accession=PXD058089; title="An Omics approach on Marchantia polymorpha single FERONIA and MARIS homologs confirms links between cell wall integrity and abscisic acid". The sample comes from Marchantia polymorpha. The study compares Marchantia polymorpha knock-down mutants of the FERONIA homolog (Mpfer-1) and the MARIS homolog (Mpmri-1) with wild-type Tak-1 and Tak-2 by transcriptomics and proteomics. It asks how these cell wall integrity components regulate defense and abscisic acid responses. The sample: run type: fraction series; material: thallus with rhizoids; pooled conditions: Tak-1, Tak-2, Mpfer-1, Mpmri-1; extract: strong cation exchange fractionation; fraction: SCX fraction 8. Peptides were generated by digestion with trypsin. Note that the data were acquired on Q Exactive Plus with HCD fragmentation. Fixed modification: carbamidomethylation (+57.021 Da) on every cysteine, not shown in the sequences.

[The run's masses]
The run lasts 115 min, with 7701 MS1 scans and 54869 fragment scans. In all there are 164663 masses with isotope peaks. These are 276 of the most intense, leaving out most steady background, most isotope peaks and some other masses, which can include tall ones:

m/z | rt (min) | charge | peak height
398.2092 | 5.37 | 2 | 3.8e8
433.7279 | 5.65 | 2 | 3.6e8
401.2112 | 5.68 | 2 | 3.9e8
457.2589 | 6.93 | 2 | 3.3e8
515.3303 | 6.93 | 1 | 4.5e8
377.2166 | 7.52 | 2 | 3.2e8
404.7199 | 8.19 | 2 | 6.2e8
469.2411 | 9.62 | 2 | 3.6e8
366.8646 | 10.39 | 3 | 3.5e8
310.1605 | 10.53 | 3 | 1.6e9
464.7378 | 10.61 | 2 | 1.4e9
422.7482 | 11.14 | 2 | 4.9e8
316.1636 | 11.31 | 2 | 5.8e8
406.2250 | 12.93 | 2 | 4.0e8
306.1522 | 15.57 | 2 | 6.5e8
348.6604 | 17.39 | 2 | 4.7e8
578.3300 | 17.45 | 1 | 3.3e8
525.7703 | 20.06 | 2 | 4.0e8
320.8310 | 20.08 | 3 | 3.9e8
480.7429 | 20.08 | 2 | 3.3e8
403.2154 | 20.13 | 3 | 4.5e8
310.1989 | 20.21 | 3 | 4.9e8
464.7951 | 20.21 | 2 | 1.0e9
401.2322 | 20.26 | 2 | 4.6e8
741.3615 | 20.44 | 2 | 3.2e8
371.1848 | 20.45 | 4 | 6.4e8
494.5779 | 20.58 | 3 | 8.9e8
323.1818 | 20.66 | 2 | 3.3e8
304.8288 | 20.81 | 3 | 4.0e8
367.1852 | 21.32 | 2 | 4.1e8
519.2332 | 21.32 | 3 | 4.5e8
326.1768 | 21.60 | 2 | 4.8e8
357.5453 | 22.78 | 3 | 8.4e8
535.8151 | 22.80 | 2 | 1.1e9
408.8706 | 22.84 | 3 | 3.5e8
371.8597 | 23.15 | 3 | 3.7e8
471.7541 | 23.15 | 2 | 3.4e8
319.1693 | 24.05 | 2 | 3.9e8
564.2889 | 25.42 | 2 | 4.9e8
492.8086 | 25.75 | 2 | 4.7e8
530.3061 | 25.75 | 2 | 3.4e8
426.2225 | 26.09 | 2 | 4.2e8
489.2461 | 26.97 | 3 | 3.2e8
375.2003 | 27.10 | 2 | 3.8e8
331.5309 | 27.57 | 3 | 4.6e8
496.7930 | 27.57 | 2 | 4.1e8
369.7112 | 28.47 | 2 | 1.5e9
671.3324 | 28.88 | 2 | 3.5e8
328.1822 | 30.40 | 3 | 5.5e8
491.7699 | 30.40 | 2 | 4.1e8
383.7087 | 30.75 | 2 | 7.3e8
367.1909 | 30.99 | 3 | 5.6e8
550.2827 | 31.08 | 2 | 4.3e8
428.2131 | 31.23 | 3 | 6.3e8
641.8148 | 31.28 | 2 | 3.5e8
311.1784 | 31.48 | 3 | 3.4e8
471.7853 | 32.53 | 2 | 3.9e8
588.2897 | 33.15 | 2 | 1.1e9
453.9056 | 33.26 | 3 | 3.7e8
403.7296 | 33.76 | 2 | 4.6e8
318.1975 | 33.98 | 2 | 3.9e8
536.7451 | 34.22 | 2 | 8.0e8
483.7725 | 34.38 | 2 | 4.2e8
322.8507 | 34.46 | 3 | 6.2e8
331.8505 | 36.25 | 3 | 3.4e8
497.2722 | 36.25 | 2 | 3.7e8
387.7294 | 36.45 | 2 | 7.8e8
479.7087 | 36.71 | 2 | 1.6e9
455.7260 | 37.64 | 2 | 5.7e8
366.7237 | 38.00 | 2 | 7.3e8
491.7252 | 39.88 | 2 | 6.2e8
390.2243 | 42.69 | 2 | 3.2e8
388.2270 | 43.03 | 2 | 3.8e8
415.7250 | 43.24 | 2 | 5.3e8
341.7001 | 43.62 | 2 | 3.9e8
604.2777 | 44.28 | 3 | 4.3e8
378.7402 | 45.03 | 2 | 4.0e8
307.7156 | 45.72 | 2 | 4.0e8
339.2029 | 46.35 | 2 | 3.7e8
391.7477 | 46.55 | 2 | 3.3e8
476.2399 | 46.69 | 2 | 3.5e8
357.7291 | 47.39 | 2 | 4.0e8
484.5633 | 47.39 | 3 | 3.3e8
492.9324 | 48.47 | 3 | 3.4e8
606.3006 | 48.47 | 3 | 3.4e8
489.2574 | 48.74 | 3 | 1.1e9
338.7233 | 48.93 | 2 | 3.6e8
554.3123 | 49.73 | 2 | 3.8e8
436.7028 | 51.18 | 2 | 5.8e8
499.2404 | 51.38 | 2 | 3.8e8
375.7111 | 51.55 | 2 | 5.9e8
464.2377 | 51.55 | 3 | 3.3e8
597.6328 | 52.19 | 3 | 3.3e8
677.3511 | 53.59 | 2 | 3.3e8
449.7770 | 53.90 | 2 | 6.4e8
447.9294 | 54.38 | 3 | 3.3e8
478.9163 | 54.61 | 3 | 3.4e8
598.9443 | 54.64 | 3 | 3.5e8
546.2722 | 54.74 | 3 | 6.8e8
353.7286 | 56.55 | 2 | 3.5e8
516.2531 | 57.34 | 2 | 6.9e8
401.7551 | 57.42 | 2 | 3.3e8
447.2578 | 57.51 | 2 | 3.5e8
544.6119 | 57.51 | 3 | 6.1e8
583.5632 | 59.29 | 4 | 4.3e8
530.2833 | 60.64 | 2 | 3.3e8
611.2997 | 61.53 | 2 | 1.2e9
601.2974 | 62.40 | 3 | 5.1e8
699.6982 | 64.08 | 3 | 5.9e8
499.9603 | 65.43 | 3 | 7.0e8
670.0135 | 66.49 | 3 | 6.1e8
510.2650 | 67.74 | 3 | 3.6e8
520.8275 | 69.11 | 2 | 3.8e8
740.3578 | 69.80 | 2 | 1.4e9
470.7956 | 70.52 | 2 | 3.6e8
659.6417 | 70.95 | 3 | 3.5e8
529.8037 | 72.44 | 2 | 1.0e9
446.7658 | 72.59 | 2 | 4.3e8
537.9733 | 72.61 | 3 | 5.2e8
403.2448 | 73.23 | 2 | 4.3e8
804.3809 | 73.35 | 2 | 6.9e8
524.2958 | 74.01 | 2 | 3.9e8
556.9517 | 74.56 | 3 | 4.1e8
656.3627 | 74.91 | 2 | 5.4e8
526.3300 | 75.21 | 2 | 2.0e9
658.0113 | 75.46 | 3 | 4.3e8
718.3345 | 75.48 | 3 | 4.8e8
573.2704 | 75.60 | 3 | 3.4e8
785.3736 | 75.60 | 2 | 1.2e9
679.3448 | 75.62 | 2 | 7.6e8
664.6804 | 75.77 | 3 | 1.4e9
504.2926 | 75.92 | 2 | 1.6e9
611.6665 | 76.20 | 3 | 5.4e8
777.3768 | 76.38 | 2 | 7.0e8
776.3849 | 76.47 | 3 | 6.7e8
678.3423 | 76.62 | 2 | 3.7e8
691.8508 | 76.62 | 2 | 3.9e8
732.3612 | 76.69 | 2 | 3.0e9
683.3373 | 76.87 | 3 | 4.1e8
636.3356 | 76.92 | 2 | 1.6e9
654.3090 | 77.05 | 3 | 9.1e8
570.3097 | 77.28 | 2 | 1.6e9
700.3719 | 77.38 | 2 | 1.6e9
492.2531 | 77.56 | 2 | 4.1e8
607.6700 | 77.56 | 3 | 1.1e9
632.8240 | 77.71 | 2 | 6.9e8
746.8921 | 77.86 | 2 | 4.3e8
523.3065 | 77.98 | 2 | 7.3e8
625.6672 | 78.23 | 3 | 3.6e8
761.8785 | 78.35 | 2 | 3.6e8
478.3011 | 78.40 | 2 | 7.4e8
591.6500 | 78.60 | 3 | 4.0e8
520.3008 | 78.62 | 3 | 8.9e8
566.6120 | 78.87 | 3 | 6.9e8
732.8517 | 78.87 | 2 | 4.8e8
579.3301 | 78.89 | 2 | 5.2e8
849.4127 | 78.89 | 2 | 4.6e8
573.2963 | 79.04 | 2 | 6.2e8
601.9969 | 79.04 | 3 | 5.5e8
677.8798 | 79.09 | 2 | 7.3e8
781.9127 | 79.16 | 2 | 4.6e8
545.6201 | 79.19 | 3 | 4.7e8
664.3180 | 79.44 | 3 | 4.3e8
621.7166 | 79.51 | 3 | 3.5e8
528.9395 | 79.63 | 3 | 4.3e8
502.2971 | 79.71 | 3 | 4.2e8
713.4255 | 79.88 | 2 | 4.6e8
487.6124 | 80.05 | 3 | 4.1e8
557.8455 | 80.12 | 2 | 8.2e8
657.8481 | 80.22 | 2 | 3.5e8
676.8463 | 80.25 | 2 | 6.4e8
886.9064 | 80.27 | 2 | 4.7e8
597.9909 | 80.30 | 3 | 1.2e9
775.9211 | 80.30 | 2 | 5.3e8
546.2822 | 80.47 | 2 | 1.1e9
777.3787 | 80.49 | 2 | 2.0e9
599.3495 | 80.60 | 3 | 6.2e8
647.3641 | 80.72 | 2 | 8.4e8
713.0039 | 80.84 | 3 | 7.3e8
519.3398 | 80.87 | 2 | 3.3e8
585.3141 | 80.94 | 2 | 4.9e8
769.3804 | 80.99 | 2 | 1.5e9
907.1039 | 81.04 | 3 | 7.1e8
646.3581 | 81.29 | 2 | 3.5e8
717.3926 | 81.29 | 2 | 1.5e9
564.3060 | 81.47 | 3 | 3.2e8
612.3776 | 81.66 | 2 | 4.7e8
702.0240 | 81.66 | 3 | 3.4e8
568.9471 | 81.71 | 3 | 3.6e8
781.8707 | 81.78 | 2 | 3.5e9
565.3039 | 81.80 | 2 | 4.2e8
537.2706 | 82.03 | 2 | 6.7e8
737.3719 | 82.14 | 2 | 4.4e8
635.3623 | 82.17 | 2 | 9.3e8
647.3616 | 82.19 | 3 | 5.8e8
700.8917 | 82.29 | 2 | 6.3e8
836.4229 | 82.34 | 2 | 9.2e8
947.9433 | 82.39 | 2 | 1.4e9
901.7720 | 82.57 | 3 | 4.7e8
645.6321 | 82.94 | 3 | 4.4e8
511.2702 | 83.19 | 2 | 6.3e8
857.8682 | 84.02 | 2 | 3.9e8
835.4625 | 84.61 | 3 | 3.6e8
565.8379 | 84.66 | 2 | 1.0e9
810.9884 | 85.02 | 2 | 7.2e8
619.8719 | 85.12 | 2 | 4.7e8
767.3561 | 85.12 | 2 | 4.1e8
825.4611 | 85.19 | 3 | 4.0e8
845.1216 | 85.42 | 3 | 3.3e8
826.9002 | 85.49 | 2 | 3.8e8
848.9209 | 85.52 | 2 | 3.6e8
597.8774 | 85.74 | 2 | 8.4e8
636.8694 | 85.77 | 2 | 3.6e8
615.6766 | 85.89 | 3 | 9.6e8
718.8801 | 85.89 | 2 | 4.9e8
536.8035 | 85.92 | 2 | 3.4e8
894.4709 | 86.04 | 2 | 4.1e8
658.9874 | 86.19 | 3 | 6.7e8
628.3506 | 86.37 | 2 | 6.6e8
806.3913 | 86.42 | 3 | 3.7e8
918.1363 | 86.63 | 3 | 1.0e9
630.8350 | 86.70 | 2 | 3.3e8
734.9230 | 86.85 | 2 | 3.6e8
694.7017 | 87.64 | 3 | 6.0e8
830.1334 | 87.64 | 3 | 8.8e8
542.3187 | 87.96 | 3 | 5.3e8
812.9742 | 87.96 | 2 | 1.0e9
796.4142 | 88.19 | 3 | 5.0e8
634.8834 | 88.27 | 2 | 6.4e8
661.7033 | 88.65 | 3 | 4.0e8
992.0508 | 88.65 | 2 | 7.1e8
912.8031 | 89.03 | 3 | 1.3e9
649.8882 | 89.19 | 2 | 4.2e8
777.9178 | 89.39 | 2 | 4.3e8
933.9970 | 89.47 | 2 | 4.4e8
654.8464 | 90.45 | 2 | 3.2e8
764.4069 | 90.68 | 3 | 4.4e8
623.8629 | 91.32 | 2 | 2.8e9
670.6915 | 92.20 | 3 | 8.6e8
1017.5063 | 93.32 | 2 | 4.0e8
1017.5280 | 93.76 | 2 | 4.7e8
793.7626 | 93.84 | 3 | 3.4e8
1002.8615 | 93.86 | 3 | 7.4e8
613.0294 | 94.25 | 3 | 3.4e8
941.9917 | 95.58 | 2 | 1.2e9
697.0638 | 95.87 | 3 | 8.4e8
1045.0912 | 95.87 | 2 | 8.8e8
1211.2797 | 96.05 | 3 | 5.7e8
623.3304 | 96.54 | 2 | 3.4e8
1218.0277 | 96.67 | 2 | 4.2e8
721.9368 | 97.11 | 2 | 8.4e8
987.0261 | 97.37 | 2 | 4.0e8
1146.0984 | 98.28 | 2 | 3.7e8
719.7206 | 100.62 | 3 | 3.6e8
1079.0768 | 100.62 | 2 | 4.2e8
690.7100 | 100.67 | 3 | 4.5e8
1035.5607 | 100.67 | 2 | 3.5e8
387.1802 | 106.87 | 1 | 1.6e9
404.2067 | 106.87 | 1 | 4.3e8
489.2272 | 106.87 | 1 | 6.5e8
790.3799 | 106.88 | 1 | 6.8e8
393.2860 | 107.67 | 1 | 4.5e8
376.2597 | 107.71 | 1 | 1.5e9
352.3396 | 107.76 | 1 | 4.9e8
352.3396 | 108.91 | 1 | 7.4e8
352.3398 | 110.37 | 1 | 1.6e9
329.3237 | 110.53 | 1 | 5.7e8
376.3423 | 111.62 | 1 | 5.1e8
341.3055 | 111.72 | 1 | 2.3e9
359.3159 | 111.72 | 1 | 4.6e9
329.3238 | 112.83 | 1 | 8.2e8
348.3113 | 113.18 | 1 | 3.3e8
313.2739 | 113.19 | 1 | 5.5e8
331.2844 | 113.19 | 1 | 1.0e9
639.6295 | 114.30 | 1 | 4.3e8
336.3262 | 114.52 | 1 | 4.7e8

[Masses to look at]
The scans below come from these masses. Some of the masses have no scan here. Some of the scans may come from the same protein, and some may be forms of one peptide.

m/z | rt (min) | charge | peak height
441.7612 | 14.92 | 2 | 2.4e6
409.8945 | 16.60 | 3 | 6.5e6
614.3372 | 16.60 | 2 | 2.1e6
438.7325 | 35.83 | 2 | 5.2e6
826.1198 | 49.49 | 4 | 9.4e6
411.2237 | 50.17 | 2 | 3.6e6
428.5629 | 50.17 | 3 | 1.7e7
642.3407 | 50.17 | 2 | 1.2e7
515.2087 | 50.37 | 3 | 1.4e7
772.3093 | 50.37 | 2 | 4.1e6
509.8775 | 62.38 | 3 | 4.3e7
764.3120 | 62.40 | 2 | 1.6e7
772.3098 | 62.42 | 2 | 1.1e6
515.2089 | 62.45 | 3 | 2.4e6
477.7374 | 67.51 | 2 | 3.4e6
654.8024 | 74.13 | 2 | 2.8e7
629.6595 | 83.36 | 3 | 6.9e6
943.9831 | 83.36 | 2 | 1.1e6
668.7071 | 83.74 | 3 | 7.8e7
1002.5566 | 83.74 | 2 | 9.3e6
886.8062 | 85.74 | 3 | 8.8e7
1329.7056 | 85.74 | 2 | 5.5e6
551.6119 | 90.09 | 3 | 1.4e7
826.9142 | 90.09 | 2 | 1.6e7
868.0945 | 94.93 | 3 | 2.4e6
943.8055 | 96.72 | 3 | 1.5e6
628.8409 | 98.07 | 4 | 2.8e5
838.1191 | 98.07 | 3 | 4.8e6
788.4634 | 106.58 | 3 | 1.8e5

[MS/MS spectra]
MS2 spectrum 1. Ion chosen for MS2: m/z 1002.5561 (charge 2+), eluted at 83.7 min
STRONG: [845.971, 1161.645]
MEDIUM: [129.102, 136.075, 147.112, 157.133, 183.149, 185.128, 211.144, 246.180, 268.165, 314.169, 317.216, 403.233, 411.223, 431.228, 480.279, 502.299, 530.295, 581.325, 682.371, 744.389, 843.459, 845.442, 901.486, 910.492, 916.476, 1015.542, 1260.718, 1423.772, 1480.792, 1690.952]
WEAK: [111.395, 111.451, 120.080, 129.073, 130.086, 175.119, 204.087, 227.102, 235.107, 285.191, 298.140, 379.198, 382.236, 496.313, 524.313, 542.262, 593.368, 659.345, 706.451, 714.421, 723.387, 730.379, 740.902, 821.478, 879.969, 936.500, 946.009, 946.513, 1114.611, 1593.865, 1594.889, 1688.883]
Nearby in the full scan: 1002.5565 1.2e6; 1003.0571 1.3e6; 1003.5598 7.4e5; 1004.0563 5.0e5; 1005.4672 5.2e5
Peptide: LAEPLGYVPKDDILYAVK
Reliability: 0.99
Ion assignments: 845.971 y15^2+, 1161.645 y10, 185.128 b2, 530.295 internal-PLGYV, 1260.718 y11, 843.459 b8, 147.112 y1, 744.389 b7, 431.228 internal-PLGY, 1480.792 y13, 246.180 y2, 317.216 y3, 910.492 y16^2+, 480.279 y4, 314.169 b3, 581.325 b6, 901.486 y16-18^2+, 1423.772 y12, 157.133 a2, 1690.952 y15, 268.165 internal-PLG, 183.149 internal-PL-28, 682.371 internal-PKDDIL, 129.102 y1-18, 136.075 immonium Y, 211.144 internal-PL, 411.223 b4, 740.902 y13^2+, 706.451 y6, 130.086 y1-17, 593.368 y5, 946.513 y17^2+ M+1, 496.313 a5, 936.500 y8, 821.478 y7, 524.313 b5, 298.140 internal-AEP, 1593.865 y14, 946.009 y17^2+, 227.102 internal-EP, 235.107 internal-YA, 879.969 b16^2+

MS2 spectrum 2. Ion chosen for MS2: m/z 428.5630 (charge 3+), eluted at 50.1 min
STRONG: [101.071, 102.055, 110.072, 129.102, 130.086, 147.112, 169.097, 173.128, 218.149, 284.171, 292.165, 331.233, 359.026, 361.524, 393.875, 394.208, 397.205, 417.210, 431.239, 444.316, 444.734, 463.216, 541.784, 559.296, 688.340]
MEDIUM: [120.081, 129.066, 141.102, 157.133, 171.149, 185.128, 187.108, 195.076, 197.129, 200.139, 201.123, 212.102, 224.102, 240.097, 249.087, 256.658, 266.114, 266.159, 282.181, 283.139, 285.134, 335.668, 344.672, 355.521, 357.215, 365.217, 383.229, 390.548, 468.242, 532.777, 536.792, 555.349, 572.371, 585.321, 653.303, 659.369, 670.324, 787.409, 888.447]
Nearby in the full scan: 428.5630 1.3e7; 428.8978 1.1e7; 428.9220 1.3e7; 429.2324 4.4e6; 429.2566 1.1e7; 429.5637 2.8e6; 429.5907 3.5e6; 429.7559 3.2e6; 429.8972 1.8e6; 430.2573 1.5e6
Peptide: NPALTVEQFHK
Reliability: 0.99
Ion assignments: 129.102 y1-18, 688.340 y5, 147.112 y1, 394.208 y6^2+, 102.055 immonium E, 101.071 immonium Q, 110.072 immonium H, 284.171 y2, 130.086 y1-17, 444.734 y7^2+, 559.296 y4, 431.239 y3, 888.447 y7, 212.102 b2, 335.668 y5-18^2+, 670.324 y5-18, 787.409 y6, 585.321 y10^2+, 383.229 internal-PALT, 282.181 internal-PAL, 390.548 y10^3+, 195.076 b2-17, 536.792 y9^2+, 283.139 b3, 120.081 immonium F, 266.159 y2-18, 266.114 b3-17, 344.672 y5^2+
Further peaks fit a co-eluting peptide: LKDVEQQILAK, 3+, precursor 428.92. Ions: 218.149 y2, 331.233 y3, 357.215 b3, 444.316 y4, 572.371 y5

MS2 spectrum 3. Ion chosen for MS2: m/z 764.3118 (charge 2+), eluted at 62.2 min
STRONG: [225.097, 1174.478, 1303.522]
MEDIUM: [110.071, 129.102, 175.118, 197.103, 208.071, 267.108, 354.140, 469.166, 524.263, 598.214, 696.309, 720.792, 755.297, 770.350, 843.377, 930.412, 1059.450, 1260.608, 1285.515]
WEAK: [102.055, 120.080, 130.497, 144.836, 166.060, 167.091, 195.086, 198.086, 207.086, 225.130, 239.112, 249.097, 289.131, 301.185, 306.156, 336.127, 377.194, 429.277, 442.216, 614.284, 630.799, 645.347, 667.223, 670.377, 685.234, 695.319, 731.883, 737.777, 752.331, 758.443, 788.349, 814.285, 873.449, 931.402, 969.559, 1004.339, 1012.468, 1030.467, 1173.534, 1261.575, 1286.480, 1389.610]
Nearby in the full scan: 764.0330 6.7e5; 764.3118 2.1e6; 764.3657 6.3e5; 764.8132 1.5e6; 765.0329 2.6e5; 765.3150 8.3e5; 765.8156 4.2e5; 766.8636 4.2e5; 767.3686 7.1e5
Peptide: SHEDESFGDFAMR
Reliability: 0.99
Ion assignments: 225.097 b2, 1303.522 y11, 1174.478 y10, 354.140 b3, 720.792 y12^2+, 524.263 y4, 110.071 immonium H, 930.412 y8, 1059.450 y9, 197.103 a2, 755.297 precursor-18^2+, 469.166 b4, 843.377 y7, 267.108 internal-HE, 1285.515 y11-18, 175.118 y1, 696.309 y6, 598.214 b5, 207.086 b2-18, 336.127 b3-18, 102.055 immonium E, 120.080 immonium F, 239.112 internal-HE-28, 249.097 internal-HE-18, 377.194 y3, 685.234 b6, 306.156 y2, 667.223 b6-18, 289.131 y2-17

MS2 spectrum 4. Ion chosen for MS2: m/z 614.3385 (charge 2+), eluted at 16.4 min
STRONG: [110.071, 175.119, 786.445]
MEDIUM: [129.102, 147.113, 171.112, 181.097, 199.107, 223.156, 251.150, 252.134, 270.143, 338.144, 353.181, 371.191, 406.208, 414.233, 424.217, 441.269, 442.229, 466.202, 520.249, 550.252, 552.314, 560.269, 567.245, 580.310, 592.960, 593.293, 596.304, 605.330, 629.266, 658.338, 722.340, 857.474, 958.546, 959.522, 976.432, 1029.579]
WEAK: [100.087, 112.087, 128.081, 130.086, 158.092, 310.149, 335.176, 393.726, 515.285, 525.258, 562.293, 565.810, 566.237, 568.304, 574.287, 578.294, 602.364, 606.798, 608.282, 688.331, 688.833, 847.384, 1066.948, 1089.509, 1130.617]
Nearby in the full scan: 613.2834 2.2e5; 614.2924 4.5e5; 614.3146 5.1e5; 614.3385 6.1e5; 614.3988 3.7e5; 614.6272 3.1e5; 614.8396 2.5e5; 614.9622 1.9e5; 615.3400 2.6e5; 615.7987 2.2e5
Peptide: PTATAPSPTTKR
Reliability: 0.99
Ion assignments: 786.445 y7, 175.119 y1, 857.474 y8, 1029.579 y10, 171.112 a2, 199.107 b2, 252.134 b3-18, 371.191 b4, 442.229 b5, 270.143 b3, 424.217 b5-18, 181.097 b2-18, 353.181 b4-18, 605.330 precursor-18^2+, 414.233 a5, 565.810 y11^2+, 112.087 immonium R-17, 515.285 y10^2+, 1130.617 y11, 393.726 y7^2+, 158.092 y1-17, 602.364 y5

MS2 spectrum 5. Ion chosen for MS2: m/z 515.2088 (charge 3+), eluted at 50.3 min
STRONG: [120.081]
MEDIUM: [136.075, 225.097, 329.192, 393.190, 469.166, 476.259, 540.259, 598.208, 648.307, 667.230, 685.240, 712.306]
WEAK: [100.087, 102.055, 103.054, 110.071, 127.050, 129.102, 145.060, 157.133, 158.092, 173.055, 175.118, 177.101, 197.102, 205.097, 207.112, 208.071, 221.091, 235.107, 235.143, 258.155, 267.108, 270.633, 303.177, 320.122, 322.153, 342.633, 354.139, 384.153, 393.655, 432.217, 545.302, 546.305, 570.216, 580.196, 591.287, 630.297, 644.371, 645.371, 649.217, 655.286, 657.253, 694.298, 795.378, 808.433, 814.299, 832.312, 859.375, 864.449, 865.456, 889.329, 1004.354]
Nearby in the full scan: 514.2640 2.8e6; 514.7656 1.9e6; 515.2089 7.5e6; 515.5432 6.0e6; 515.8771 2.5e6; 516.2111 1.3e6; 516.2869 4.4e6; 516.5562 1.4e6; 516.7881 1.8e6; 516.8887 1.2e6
Compared with scan 3, this peptide measures about 16.00 Da heavier. Recurring here: that scan's b2, b3, b4, b5, b6 and y1. Shifted by that mass: scan 3's y2 to 322.153, y3 to 393.190, y4 to 540.259, y6 to 712.306, y7 to 859.375.
Peptide: SHEDESFGDFAM[+15.9949]R
Reliability: 0.99
Ion assignments: 120.081 immonium F, 648.307 y6-64, 667.230 b6-18, 685.240 b6, 712.306 y6, 393.190 y3, 476.259 y4-64, 225.097 b2, 540.259 y4, 329.192 y3-64, 598.208 b5, 469.166 b4, 591.287 y5-64, 354.139 b3, 270.633 y4^2+, 175.118 y1, 655.286 y5, 235.107 internal-SF, 322.153 y2, 320.122 internal-FGD, 207.112 internal-SF-28, 110.071 immonium H, 1004.354 b9, 258.155 y2-64, 580.196 b5-18, 173.055 internal-GD, 694.298 y6-18, 205.097 internal-FG, 795.378 y7-64, 814.299 b7-18, 570.216 a5, 102.055 immonium E, 832.312 b7, 158.092 y1-17, 145.060 internal-GD-28, 889.329 b8, 177.101 internal-FG-28, 267.108 internal-HE, 859.375 y7

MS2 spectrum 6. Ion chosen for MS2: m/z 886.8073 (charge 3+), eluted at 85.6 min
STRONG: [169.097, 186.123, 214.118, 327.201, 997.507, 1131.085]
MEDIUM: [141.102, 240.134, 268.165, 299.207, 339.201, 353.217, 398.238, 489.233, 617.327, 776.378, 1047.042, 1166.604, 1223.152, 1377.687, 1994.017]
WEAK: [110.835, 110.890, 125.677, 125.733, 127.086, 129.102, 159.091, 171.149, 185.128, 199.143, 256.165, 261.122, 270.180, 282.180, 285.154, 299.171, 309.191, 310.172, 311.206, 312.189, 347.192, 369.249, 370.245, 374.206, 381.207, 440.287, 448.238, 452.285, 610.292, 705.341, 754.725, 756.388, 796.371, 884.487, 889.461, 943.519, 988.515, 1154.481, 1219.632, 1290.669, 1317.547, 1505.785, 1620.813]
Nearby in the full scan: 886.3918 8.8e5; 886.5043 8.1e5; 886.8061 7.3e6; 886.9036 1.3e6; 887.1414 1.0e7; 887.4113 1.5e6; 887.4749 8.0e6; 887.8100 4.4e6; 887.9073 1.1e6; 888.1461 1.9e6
Peptide: NVLAPAVPYLDKPEYVIAQETAEK
Reliability: 0.99
Ion assignments: 186.123 a2, 214.118 b2, 327.201 b3, 1131.085 y20^2+, 997.507 y17^2+, 169.097 internal-AP, 1166.604 y21^2+, 268.165 internal-PAV, 1377.687 y12, 398.238 b4, 1223.152 y22^2+, 489.233 internal-PYLD, 617.327 internal-PYLDK, 141.102 internal-AP-28, 299.207 a3, 776.378 y7, 339.201 internal-APAV, 240.134 internal-APA, 353.217 internal-LAPA, 1994.017 y17, 1047.042 y18^2+, 448.238 y4, 374.206 internal-PYL, 1505.785 y13, 261.122 internal-PY, 129.102 y1-18, 889.461 y8, 1620.813 y14, 309.191 b3-18, 705.341 y6, 370.245 a4, 185.128 internal-LA, 347.192 y3, 282.180 internal-LAP, 310.172 b3-17

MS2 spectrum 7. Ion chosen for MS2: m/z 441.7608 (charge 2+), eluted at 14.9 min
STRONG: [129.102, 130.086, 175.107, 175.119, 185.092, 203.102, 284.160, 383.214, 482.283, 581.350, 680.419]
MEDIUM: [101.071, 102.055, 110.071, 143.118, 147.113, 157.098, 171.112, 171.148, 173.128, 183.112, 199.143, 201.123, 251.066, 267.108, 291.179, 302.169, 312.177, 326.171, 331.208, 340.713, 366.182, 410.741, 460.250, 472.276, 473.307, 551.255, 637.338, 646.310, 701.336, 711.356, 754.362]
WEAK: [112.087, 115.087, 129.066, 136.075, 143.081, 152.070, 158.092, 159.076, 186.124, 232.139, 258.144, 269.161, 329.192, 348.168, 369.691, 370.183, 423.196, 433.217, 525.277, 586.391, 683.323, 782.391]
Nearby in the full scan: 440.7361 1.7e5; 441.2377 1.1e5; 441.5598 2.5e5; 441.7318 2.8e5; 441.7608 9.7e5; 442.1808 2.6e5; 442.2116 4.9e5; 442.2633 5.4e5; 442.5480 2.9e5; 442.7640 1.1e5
Peptide: TTVVVAHR
Reliability: 0.99
Ion assignments: 581.350 y5, 482.283 y4, 680.419 y6, 203.102 b2, 175.119 y1, 284.160 b3-18, 185.092 b2-18, 383.214 y3, 175.107 a2, 110.071 immonium H, 171.148 internal-VV-28, 340.713 y6^2+, 302.169 b3, 199.143 internal-VV, 143.118 internal-VA-28, 201.123 internal-TV, 173.128 internal-TV-28, 171.112 internal-VA, 312.177 y2, 291.179 y5^2+, 183.112 internal-TV-18, 158.092 y1-17, 112.087 immonium R-17

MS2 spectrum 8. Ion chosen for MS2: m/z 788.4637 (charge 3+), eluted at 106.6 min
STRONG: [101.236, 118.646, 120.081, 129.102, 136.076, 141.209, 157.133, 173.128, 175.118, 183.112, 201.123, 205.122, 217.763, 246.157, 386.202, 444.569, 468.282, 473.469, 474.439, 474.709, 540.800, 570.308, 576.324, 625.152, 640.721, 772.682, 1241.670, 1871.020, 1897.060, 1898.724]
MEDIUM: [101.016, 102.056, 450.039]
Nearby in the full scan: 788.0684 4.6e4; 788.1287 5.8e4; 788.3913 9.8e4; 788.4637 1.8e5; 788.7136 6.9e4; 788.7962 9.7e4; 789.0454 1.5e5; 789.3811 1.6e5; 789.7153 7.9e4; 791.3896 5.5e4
Peptide: TTVVVAHRLSTIRN[+0.9840]ADIIGVVK
Reliability: 0.40
Alternatives: MHSRILALFRPGSSRPLRLR, 0.20; none of these, 0.40
Ion assignments for the leading candidate: 173.128 y3^2+, 129.102 y1-18

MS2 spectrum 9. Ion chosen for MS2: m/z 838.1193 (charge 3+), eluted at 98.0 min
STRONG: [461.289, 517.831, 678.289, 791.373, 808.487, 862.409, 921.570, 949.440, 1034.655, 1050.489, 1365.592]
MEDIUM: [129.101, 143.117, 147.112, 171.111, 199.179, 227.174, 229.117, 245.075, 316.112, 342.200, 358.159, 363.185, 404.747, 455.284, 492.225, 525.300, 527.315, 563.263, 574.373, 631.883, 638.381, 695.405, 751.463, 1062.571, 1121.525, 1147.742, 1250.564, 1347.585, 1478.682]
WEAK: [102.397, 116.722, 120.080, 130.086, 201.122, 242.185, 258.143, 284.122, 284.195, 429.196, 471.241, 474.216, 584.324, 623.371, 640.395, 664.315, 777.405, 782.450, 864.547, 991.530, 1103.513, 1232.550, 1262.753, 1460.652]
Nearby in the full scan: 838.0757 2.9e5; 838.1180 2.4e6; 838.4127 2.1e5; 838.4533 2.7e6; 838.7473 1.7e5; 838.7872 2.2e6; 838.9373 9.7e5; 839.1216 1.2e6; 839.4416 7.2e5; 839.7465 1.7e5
Peptide: AVLKDPAILLLDEATSALDAESEK
Reliability: 0.99
Ion assignments: 921.570 b9, 808.487 b8, 461.289 b9^2+, 1050.489 y10, 949.440 y9, 517.831 b10^2+, 791.373 y7, 862.409 y8, 1034.655 b10, 1365.592 y13, 678.289 y6, 1121.525 y11, 363.185 y3, 563.263 y5, 129.101 y1-18, 245.075 internal-DE, 695.405 b7, 574.373 b11^2+, 1250.564 y12, 342.200 internal-LLD, 527.315 b5, 227.174 internal-IL, 492.225 y4, 171.111 b2, 358.159 internal-LDE, 404.747 b8^2+, 1347.585 y13-18, 143.117 a2, 316.112 internal-DEA, 1478.682 y14, 199.179 internal-IL-28, 147.112 y1, 229.117 internal-LD, 1147.742 b11, 455.284 internal-LLLD, 631.883 b12^2+, 429.196 internal-LDEA, 1103.513 y11-18, 242.185 internal-LK, 1232.550 y12-18, 782.450 b15^2+, 1262.753 b12, 474.216 y4-18, 623.371 b12-17^2+, 258.143 y2-18, 284.122 internal-DPA, 284.195 b3, 471.241 internal-LLDE, 201.122 internal-LD-28, 130.086 y1-17

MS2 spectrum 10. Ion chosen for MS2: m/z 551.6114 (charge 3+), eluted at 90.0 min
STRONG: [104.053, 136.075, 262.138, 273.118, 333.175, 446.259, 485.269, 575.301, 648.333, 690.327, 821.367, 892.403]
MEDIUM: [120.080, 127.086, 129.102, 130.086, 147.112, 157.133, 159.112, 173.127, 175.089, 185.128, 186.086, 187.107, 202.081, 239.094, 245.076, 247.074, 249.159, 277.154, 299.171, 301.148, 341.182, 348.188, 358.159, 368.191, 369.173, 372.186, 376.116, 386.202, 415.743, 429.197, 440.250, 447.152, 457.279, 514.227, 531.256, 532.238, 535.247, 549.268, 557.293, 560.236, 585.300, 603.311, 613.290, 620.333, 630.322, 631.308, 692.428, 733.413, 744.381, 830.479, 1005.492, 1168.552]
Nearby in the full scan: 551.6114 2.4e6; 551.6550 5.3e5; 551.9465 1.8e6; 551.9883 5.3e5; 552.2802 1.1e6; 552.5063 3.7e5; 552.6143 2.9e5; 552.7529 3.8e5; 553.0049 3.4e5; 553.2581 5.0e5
Peptide: VSNALYLAMDELADK
Reliability: 0.99
Ion assignments: 136.075 immonium Y, 690.327 y6, 892.403 y8, 821.367 y7, 104.053 immonium M, 333.175 y3, 273.118 internal-SNA, 262.138 y2, 485.269 b5, 575.301 y5, 446.259 y4, 648.333 b6, 372.186 b4, 245.076 internal-DE, 386.202 internal-SNAL, 147.112 y1, 358.159 internal-DEL, 1005.492 y9, 376.116 internal-MDE, 631.308 b6-17, 129.102 y1-18, 202.081 internal-SN, 247.074 internal-MD, 299.171 internal-NAL, 277.154 internal-LY, 429.197 internal-DELA, 348.188 internal-ALY, 249.159 internal-LY-28, 1168.552 y10, 159.112 a2, 557.293 y5-18, 185.128 internal-AL, 301.148 b3, 187.107 b2, 157.133 internal-AL-28, 130.086 y1-17, 447.152 internal-AMDE, 630.322 b6-18, 186.086 internal-NA

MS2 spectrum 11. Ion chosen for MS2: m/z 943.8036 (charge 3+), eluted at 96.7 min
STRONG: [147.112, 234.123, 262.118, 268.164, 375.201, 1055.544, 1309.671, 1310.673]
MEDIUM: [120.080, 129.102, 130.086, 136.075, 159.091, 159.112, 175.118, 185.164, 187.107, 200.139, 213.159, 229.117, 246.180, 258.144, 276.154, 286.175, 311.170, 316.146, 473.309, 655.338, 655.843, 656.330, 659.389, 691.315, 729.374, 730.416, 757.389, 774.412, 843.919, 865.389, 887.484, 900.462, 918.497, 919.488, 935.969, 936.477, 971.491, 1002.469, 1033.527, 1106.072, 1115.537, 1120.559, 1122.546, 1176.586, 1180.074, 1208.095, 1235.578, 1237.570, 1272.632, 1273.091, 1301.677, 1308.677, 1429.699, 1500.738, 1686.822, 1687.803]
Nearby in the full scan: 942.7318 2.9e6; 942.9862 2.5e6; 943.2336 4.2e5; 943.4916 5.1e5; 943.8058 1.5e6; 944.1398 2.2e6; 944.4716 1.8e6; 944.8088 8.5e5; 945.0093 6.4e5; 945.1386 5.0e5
Peptide: VSVEGM[+15.9949]TPAAALSVANSILHESEMLEK
Reliability: 0.99
Ion assignments: 1055.544 y20^2+, 268.164 b3-18, 147.112 y1, 187.107 b2, 1208.095 y23^2+, 1002.469 y8, 1106.072 y21^2+, 129.102 y1-18, 1500.738 y13, 1686.822 y15, 1272.632 y24^2+, 936.477 y17^2+ M+1, 1429.699 y12, 159.112 a2, 130.086 y1-17, 971.491 y18^2+, 311.170 internal-PAAA, 1115.537 y9, 935.969 y17^2+, 900.462 y16^2+, 286.175 b3, 865.389 y7, 843.919 y15^2+, 276.154 y2, 258.144 y2-18

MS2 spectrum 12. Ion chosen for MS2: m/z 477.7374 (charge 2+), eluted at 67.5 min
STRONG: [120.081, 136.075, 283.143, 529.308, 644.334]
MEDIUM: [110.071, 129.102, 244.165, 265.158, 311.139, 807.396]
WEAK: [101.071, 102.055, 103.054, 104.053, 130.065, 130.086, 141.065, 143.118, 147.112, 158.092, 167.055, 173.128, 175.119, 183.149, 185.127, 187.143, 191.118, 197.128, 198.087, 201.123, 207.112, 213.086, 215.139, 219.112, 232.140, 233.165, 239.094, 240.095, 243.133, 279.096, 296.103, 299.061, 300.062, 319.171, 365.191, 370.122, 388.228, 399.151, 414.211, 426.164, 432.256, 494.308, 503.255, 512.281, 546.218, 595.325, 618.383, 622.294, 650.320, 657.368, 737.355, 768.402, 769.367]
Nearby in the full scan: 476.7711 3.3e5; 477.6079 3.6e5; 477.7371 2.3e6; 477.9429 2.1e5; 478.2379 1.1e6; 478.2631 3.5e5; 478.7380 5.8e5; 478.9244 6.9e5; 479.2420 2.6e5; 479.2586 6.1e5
Peptide: FYDPLSGR
Reliability: 0.65
Alternatives: FYDPISGR, 0.30
I/L variants: identical fragment masses.
Ion assignments for the leading candidate: 120.081 immonium F, 529.308 y5, 283.143 a2, 136.075 immonium Y, 644.334 y6, 265.158 y5^2+, 807.396 y7, 311.139 b2, 426.164 b3, 175.119 y1, 319.171 y3, 432.256 y4, 279.096 internal-YD, 201.123 internal-LS, 173.128 internal-LS-28, 512.281 y5-17, 232.140 y2, 158.092 y1-17, 213.086 internal-DP

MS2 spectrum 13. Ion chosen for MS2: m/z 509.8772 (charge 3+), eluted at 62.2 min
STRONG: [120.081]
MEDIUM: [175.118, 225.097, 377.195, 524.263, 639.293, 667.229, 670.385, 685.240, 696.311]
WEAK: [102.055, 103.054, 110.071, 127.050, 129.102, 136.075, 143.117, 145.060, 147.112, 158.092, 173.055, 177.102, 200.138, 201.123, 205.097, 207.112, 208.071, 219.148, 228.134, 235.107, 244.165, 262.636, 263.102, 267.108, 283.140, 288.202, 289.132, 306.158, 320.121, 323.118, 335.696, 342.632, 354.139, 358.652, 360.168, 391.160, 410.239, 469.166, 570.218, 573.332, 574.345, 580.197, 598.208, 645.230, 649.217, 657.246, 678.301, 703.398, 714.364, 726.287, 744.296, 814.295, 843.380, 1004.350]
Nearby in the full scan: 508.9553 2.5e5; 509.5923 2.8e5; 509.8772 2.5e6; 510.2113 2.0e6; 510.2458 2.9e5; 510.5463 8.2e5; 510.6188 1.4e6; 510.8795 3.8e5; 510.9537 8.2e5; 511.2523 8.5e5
The same neutral mass as scan 3, at another charge and at about the same time. The peaks in common include scan 3's b5, b6, y1, y2, y3, y4, y6 and y7.
Peptide: SHEDESFGDFAMR
Reliability: 0.99
Ion assignments: 120.081 immonium F, 696.311 y6, 524.263 y4, 377.195 y3, 667.229 b6-18, 225.097 b2, 685.240 b6, 175.118 y1, 639.293 y5, 469.166 b4, 306.158 y2, 598.208 b5, 354.139 b3, 262.636 y4^2+, 110.071 immonium H, 235.107 internal-SF, 320.121 internal-FGD, 289.132 y2-17, 102.055 immonium E, 843.380 y7, 207.112 internal-SF-28, 1004.350 b9, 580.197 b5-18, 678.301 y6-18, 158.092 y1-17, 173.055 internal-GD, 205.097 internal-FG, 657.246 a6, 570.218 a5, 360.168 y3-17, 267.108 internal-HE, 145.060 internal-GD-28, 391.160 internal-GDFA, 263.102 internal-DF, 814.295 b7-18, 177.102 internal-FG-28

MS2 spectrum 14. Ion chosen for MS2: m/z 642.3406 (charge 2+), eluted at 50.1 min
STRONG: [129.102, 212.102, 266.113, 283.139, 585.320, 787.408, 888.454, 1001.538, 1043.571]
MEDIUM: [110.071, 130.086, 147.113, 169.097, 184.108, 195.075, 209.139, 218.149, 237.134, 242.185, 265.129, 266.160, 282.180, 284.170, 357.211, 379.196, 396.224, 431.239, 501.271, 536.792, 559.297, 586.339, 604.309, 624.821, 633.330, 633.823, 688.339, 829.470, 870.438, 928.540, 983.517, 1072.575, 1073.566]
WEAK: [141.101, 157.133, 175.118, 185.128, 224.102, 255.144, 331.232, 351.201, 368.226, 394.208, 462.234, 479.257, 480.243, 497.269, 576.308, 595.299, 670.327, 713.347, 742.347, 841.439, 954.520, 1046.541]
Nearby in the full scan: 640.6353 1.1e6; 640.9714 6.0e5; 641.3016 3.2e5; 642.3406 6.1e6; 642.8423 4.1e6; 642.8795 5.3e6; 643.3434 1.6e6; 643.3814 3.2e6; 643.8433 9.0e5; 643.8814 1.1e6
The same neutral mass as scan 2, in a different charge state and at about the same time. The peaks in common include scan 2's y3, y4, y5, y6, y6^2+, y7, y9^2+ and y10^2+.
Peptide: NPALTVEQFHK
Reliability: 0.99
Ion assignments: 212.102 b2, 888.454 y7, 129.102 y1-18, 283.139 b3, 1001.538 y8, 585.320 y10^2+, 266.113 b3-17, 787.408 y6, 688.339 y5, 1072.575 y9, 147.113 y1, 396.224 b4, 195.075 b2-17, 169.097 internal-PA, 284.170 y2, 265.129 b3-18, 110.071 immonium H, 633.823 precursor-17^2+, 184.108 a2, 282.180 internal-PAL, 559.297 y4, 431.239 y3, 266.160 y2-18, 633.330 precursor-18^2+, 130.086 y1-17, 379.196 b4-17, 536.792 y9^2+, 501.271 y8^2+, 870.438 y7-18, 479.257 b5-18, 670.327 y5-18, 576.308 y10-18^2+, 157.133 internal-AL-28, 141.101 internal-PA-28, 368.226 a4, 255.144 a3, 185.128 internal-AL, 497.269 b5, 394.208 y6^2+, 480.243 b5-17
Further peaks fit a co-eluting peptide: LKDVEQQILAK, 2+, precursor 642.88. Ions: 218.149 y2, 242.185 b2, 331.232 y3, 357.211 b3, 829.470 y7, 841.439 b7, 928.540 y8, 954.520 b8, 1043.571 y9

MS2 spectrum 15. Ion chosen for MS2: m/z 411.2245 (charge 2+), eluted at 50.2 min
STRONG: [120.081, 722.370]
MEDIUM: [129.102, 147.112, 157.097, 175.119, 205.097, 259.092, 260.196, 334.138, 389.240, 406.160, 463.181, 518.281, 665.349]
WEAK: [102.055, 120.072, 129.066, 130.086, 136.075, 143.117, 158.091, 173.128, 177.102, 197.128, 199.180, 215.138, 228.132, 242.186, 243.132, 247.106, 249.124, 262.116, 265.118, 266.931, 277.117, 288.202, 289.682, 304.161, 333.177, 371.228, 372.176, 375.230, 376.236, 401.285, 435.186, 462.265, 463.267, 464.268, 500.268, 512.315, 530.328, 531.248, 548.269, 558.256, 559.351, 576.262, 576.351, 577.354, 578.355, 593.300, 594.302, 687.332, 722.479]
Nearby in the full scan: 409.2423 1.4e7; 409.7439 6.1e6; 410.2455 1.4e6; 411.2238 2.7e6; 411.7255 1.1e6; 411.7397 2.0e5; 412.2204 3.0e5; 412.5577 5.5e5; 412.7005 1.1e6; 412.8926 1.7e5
Peptide: VGFEELK
Reliability: 0.99
Ion assignments: 722.370 y6, 120.081 immonium F, 260.196 y2, 665.349 y5, 129.102 a2, 147.112 y1, 157.097 b2, 463.181 internal-GFEE, 518.281 y4, 205.097 internal-GF, 389.240 y3, 406.160 internal-FEE, 259.092 internal-EE, 334.138 internal-GFE, 371.228 y3-18, 130.086 y1-17, 177.102 internal-GF-28, 215.138 internal-EL-28, 277.117 internal-FE, 102.055 immonium E, 500.268 y4-18, 333.177 y5^2+, 372.176 internal-EEL, 243.132 internal-EL, 249.124 internal-FE-28, 242.186 y2-18, 304.161 b3

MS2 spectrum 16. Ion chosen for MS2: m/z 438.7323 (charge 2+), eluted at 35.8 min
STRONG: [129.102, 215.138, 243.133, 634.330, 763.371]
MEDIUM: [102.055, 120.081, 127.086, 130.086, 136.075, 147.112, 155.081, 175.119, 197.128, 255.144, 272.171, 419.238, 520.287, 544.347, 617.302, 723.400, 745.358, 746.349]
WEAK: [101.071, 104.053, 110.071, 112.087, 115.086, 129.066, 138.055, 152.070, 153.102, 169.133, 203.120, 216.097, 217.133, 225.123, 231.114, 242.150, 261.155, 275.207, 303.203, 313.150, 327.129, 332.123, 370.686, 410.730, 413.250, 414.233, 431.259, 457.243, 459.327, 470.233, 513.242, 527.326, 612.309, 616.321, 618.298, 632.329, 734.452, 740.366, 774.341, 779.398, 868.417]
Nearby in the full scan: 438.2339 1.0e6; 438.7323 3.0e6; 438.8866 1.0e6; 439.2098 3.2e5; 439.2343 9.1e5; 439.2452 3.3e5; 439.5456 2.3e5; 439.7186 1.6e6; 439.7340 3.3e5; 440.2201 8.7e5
Peptide: IENTFPR
Reliability: 0.99
Ion assignments: 634.330 y5, 763.371 y6, 215.138 a2, 243.133 b2, 120.081 immonium F, 272.171 y2, 520.287 y4, 255.144 y2-17, 102.055 immonium E, 617.302 y5-17, 419.238 y3, 746.349 y6-17, 745.358 y6-18, 175.119 y1, 616.321 y5-18, 216.097 internal-NT, 225.123 b2-18, 112.087 immonium R-17

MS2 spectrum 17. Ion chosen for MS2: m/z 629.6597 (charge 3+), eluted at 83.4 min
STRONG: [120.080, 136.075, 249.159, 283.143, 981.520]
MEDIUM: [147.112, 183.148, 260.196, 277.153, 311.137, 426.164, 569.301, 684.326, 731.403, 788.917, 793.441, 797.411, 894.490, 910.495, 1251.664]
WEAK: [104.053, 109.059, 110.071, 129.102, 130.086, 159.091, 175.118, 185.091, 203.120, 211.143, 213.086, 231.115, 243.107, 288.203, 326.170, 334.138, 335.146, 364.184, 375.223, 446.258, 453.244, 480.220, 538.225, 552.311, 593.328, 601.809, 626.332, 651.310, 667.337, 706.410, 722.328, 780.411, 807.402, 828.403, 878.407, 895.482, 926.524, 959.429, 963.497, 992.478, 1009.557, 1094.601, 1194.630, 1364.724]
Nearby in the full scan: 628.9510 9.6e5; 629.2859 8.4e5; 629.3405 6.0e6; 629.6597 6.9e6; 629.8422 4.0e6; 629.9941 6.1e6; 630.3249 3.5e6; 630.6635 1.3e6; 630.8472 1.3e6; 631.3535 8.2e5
Peptide: FYDPIGGQVLLDGHDLK
Reliability: 0.99
Ion assignments: 136.075 immonium Y, 120.080 immonium F, 283.143 a2, 731.403 y14^2+, 260.196 y2, 1251.664 y12, 183.148 internal-PI-28, 797.411 y7, 910.495 y8, 684.326 y6, 311.137 b2, 569.301 y5, 147.112 y1, 426.164 b3, 788.917 y15^2+, 1009.557 y9, 213.086 internal-DP, 211.143 internal-PI, 129.102 y1-18, 375.223 y3, 626.332 y12^2+, 185.091 internal-DP-28, 243.107 internal-GGQ, 552.311 internal-PIGGQV, 130.086 y1-17, 453.244 internal-PIGGQ, 878.407 b8, 326.170 internal-DPI, 110.071 immonium H
Further peaks fit a co-eluting peptide: YLSTSLFADIK, 2+, precursor 629.34. Ions: 277.153 b2, 364.184 b3, 446.258 y4, 593.328 y5, 706.410 y6, 793.441 y7, 894.490 y8, 981.520 y9, 1094.601 y10

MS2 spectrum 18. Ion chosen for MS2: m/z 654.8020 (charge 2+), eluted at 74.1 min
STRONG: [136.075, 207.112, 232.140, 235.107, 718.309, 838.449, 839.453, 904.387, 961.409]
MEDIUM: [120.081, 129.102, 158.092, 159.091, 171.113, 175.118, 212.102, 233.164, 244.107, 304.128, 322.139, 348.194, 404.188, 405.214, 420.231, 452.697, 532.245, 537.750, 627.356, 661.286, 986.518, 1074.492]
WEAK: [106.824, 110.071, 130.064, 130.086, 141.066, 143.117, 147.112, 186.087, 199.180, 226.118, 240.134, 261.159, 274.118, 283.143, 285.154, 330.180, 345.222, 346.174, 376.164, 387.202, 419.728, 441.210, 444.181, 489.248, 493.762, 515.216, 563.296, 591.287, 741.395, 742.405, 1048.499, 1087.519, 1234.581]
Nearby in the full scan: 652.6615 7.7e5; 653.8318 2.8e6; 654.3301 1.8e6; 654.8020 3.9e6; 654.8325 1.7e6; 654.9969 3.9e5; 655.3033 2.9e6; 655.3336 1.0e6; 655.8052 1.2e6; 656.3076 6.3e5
Peptide: SFLGWGEQGDGR
Reliability: 0.99
Ion assignments: 961.409 y9, 718.309 y7, 207.112 a2, 235.107 b2, 232.140 y2, 904.387 y8, 120.081 immonium F, 1074.492 y10, 159.091 immonium W, 532.245 y5, 404.188 y4, 322.139 y6-18^2+, 661.286 y6, 233.164 internal-FL-28, 244.107 internal-GW, 537.750 y10^2+, 452.697 y8^2+, 175.118 y1, 158.092 y1-17, 348.194 b3, 405.214 b4, 171.113 internal-LG, 143.117 internal-LG-28, 563.296 a5, 186.087 internal-QG, 444.181 y8-17^2+, 330.180 b3-18, 261.159 internal-FL, 591.287 b5, 387.202 b4-18, 515.216 y5-17
Further peaks fit a co-eluting peptide: ASYFPNPANIGR, 2+, precursor 653.83. Ions: 345.222 y3, 627.356 y6, 741.395 y7, 838.449 y8

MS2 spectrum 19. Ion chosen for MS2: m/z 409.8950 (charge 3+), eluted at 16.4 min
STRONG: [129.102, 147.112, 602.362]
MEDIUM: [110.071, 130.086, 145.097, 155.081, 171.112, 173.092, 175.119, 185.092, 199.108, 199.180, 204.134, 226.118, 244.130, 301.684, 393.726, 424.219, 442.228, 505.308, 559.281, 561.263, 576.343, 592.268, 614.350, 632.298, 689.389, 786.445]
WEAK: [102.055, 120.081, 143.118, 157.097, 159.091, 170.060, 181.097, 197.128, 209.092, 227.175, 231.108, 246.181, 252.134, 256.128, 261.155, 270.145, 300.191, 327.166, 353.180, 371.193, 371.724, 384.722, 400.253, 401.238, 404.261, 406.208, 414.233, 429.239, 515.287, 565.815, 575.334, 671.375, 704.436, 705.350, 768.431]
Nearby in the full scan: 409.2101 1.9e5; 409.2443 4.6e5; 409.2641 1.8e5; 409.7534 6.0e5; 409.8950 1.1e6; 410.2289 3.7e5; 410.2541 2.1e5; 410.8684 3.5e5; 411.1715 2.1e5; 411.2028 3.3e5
The same neutral mass as scan 4, in a different charge state and at about the same time. Shared peaks include scan 4's b4, b5, y1, y5, y7, y7^2+, y10^2+ and y11^2+.
Peptide: PTATAPSPTTKR
Reliability: 0.99
Ion assignments: 602.362 y5, 175.119 y1, 442.228 b5, 301.684 y5^2+, 786.445 y7, 689.389 y6, 171.112 a2, 393.726 y7^2+, 505.308 y4, 424.219 b5-18, 226.118 internal-ATA-18, 199.108 b2, 185.092 internal-PS, 244.130 internal-ATA, 145.097 internal-TA-28, 173.092 internal-TA, 155.081 internal-TA-18, 256.128 internal-APS, 270.145 b3, 515.287 y10^2+, 404.261 y3, 181.097 b2-18, 353.180 b4-18, 252.134 b3-18, 157.097 internal-PS-28, 705.350 b8-18, 384.722 y7-18^2+, 371.193 b4, 414.233 a5, 768.431 y7-18, 565.815 y11^2+

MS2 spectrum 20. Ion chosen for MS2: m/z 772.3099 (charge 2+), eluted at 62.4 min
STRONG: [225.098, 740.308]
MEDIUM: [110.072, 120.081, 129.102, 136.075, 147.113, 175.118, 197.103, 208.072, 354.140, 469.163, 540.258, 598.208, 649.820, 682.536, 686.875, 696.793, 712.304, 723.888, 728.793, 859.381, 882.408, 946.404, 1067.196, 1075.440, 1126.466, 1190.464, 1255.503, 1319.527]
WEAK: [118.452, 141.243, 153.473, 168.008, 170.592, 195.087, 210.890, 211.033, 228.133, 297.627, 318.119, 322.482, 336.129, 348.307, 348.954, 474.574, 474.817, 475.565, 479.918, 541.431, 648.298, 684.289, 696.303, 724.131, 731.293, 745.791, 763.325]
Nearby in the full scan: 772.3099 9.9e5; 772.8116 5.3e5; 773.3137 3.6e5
The same neutral mass as scan 5, in a different charge state, but 12 min later. The peaks in common include scan 5's b2, b3, b4, b5, y1, y4, y6 and y7.
Peptide: SHEDESFGDFAM[+15.9949]R
Reliability: 0.99
Ion assignments: 225.098 b2, 740.308 precursor-64^2+, 1319.527 y11, 354.140 b3, 175.118 y1, 728.793 y12^2+, 1190.464 y10, 110.072 immonium H, 598.208 b5, 946.404 y8, 469.163 b4, 712.304 y6, 882.408 y8-64, 197.103 a2, 540.258 y4, 696.793 y12-64^2+, 120.081 immonium F, 1075.440 y9, 859.381 y7, 336.129 b3-18

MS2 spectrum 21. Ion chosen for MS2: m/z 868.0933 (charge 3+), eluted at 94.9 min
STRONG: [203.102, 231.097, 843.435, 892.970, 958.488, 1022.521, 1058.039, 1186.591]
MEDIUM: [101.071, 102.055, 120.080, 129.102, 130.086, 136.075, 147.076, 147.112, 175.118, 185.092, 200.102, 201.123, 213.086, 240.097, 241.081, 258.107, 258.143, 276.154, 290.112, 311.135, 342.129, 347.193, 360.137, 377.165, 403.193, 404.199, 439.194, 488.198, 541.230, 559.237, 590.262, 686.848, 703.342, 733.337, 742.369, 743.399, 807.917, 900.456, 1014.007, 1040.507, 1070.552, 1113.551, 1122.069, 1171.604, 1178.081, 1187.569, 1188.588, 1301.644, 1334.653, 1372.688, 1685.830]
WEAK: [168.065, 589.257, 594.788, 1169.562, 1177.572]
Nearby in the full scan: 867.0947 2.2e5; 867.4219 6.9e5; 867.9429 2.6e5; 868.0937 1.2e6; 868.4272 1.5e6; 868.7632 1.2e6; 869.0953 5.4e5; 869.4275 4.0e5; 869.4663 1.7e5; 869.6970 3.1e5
Peptide: TEEQAQMVAELAIALRDEAADAEK
Reliability: 0.99
Ion assignments: 1058.039 y20^2+, 231.097 b2, 958.488 y18^2+, 1022.521 y19^2+, 843.435 y16^2+, 203.102 a2, 892.970 y17^2+, 1186.591 y22^2+, 1122.069 y21^2+, 360.137 b3, 347.193 y3, 258.107 internal-EQ, 240.097 internal-EQ-18, 147.112 y1, 1113.551 y21-17^2+, 807.917 y15^2+, 1014.007 y19-17^2+, 559.237 b5, 488.198 b4, 1188.588 y11, 1178.081 y22-17^2+, 743.399 y14^2+, 200.102 internal-QA, 541.230 b5-18, 101.071 immonium Q, 686.848 y13^2+, 276.154 y2, 129.102 y1-18, 102.055 immonium E, 130.086 y1-17, 342.129 b3-18, 213.086 b2-18, 733.337 y7, 1301.644 y12, 258.143 y2-18, 1372.688 y13, 1177.572 y22-18^2+, 594.788 y11^2+

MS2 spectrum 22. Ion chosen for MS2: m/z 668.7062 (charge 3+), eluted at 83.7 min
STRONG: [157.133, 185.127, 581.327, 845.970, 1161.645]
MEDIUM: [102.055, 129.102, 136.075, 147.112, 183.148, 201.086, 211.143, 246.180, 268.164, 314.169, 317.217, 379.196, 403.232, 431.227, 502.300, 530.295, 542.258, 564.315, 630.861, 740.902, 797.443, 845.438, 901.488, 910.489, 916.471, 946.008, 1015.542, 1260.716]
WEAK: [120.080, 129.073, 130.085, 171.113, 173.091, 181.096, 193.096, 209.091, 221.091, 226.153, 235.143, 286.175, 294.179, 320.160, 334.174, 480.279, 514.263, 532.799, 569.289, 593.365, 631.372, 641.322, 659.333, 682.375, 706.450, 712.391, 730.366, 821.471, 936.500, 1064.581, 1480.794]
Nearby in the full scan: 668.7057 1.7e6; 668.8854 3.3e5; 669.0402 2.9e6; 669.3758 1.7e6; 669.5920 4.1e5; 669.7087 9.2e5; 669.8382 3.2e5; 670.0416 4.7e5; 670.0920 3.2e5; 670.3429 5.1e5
Same neutral mass as scan 1, in a different charge state and at about the same time. Shared peaks include scan 1's y8, y10, y11, y13, y13^2+, y15^2+, y16^2+ and y17^2+.
Peptide: LAEPLGYVPKDDILYAVK
Reliability: 0.99
Ion assignments: 185.127 b2, 157.133 a2, 845.970 y15^2+, 1161.645 y10, 581.327 b6, 740.902 y13^2+, 530.295 internal-PLGYV, 431.227 internal-PLGY, 564.315 y15^3+, 136.075 immonium Y, 183.148 internal-PL-28, 910.489 y16^2+, 314.169 b3, 147.112 y1, 946.008 y17^2+, 901.488 y16-18^2+, 129.102 y1-18, 797.443 y14^2+, 102.055 immonium E, 246.180 y2, 630.861 y11^2+, 211.143 internal-PL, 201.086 internal-AE, 317.217 y3, 268.164 internal-PLG, 1260.716 y11, 936.500 y8, 480.279 y4, 682.375 internal-PKDDIL, 221.091 internal-GY, 226.153 internal-PK, 593.365 y5, 130.085 y1-17, 334.174 internal-LGY, 712.391 y12^2+, 1480.794 y13, 706.450 y6, 821.471 y7, 320.160 internal-GYV, 173.091 internal-AE-28, 193.096 internal-GY-28, 286.175 a3, 641.322 b12-17^2+, 171.113 internal-LG, 532.799 y9^2+, 569.289 internal-PKDDI

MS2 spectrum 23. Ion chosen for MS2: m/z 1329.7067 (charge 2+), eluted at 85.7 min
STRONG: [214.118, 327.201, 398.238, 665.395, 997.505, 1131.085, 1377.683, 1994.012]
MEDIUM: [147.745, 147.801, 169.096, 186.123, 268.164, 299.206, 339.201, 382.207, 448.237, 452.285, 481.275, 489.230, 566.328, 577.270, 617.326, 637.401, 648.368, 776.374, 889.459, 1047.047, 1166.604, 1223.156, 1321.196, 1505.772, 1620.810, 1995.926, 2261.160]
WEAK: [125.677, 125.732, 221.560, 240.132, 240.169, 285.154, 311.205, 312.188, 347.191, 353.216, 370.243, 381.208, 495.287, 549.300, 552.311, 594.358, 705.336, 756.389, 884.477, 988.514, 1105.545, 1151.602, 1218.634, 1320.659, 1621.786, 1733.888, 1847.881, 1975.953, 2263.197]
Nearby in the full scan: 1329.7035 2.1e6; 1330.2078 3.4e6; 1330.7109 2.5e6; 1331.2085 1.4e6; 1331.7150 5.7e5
Same neutral mass as scan 6, at another charge and at about the same time. Recurring here: scan 6's y12, y13, y14, y17, y17^2+, y18^2+, y20^2+ and y21^2+.
Peptide: NVLAPAVPYLDKPEYVIAQETAEK
Reliability: 0.99
Ion assignments: 1131.085 y20^2+, 327.201 b3, 1994.012 y17, 398.238 b4, 214.118 b2, 665.395 b7, 997.505 y17^2+, 1377.683 y12, 186.123 a2, 1166.604 y21^2+, 566.328 b6, 648.368 b7-17, 268.164 internal-PAV, 1505.772 y13, 2261.160 y20, 776.374 y7, 169.096 internal-AP, 1321.196 precursor-17^2+, 617.326 internal-PYLDK, 299.206 a3, 448.237 y4, 339.201 internal-APAV, 1620.810 y14, 637.401 a7, 889.459 y8, 1047.047 y18^2+, 489.230 internal-PYLD, 353.216 internal-LAPA, 705.336 y6, 381.208 b4-17, 549.300 b6-17, 240.132 internal-APA, 495.287 b5, 370.243 a4, 1733.888 y15, 347.191 y3

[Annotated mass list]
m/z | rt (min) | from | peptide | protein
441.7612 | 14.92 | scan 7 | TTVVVAHR | Uncharacterized protein (A0AAF6AZU5)
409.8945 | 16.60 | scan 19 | PTATAPSPTTKR | assimilatory sulfite reductase (ferredoxin) (A0A176W3K7)
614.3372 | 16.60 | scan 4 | PTATAPSPTTKR | assimilatory sulfite reductase (ferredoxin) (A0A176W3K7)
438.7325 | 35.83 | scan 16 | IENTFPR | assimilatory sulfite reductase (ferredoxin) (A0A176W3K7)
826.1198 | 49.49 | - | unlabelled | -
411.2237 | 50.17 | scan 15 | VGFEELK | assimilatory sulfite reductase (ferredoxin) (A0A176W3K7)
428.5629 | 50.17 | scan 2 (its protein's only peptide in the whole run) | NPALTVEQFHK | EthD domain-containing protein (A0AAF6B6N6) (rests on one peptide)
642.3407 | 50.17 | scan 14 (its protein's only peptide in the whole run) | NPALTVEQFHK | EthD domain-containing protein (A0AAF6B6N6) (rests on one peptide)
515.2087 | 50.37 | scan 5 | SHEDESFGDFAM[+15.9949]R | assimilatory sulfite reductase (ferredoxin) (A0A176W3K7)
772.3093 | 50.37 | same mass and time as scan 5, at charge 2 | SHEDESFGDFAM[+15.9949]R | assimilatory sulfite reductase (ferredoxin) (A0A176W3K7)
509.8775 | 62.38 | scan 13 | SHEDESFGDFAMR | assimilatory sulfite reductase (ferredoxin) (A0A176W3K7)
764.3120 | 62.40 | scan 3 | SHEDESFGDFAMR | assimilatory sulfite reductase (ferredoxin) (A0A176W3K7)
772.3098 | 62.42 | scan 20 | SHEDESFGDFAM[+15.9949]R | assimilatory sulfite reductase (ferredoxin) (A0A176W3K7)
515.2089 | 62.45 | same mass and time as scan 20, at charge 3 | SHEDESFGDFAM[+15.9949]R | assimilatory sulfite reductase (ferredoxin) (A0A176W3K7)
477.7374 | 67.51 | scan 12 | FYDPLSGR (I or L uncertain) | Uncharacterized protein (A0AAF6AZU5)
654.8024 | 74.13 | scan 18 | SFLGWGEQGDGR | assimilatory sulfite reductase (ferredoxin) (A0A176W3K7)
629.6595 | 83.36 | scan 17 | FYDPIGGQVLLDGHDLK | Uncharacterized protein (A0AAF6AZU5)
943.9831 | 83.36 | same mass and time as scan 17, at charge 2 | FYDPIGGQVLLDGHDLK | Uncharacterized protein (A0AAF6AZU5)
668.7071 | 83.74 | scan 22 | LAEPLGYVPKDDILYAVK | assimilatory sulfite reductase (ferredoxin) (A0A176W3K7)
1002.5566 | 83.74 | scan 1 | LAEPLGYVPKDDILYAVK | assimilatory sulfite reductase (ferredoxin) (A0A176W3K7)
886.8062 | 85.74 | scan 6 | NVLAPAVPYLDKPEYVIAQETAEK | assimilatory sulfite reductase (ferredoxin) (A0A176W3K7)
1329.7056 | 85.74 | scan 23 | NVLAPAVPYLDKPEYVIAQETAEK | assimilatory sulfite reductase (ferredoxin) (A0A176W3K7)
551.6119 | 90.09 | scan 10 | VSNALYLAMDELADK | assimilatory sulfite reductase (ferredoxin) (A0A176W3K7)
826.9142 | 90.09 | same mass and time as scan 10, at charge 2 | VSNALYLAMDELADK | assimilatory sulfite reductase (ferredoxin) (A0A176W3K7)
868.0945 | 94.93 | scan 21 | TEEQAQMVAELAIALRDEAADAEK | RCK N-terminal domain-containing protein (A0A2R6WVD4)
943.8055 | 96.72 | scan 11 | VSVEGM[+15.9949]TPAAALSVANSILHESEMLEK | RCK N-terminal domain-containing protein (A0A2R6WVD4)
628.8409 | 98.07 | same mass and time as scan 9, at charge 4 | AVLKDPAILLLDEATSALDAESEK | Uncharacterized protein (A0AAF6AZU5)
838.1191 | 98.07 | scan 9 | AVLKDPAILLLDEATSALDAESEK | Uncharacterized protein (A0AAF6AZU5)
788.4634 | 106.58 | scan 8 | TTVVVAHRLSTIRN[+0.9840]ADIIGVVK (only a guess) | a variant or close relative of Uncharacterized protein (A0AAF6AZU5), if the peptide is right

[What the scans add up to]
- Scans 1, 3, 4, 5, 6, 10, 13, 15, 16, 18, 19, 20, 22 and 23: 8 peptides of assimilatory sulfite reductase (ferredoxin) (AXG93_2520s1130, A0A176W3K7). These scans cover residues 174-185, 253-267, 315-338, 446-470, 527-538 and 725-744 of its 804 residues.
- Scans 7, 9, 12 and 17: 4 peptides of Uncharacterized protein (Mp_3g11830, A0AAF6AZU5). These scans cover residues 461-477, 599-606, 1116-1123 and 1217-1240 of its 1309 residues. Scan 8 may belong here too.
- Scans 11 and 21: 2 peptides of RCK N-terminal domain-containing protein (MARPO_0055s0072, A0A2R6WVD4). These scans cover residues 248-271 and 387-413 of its 1321 residues.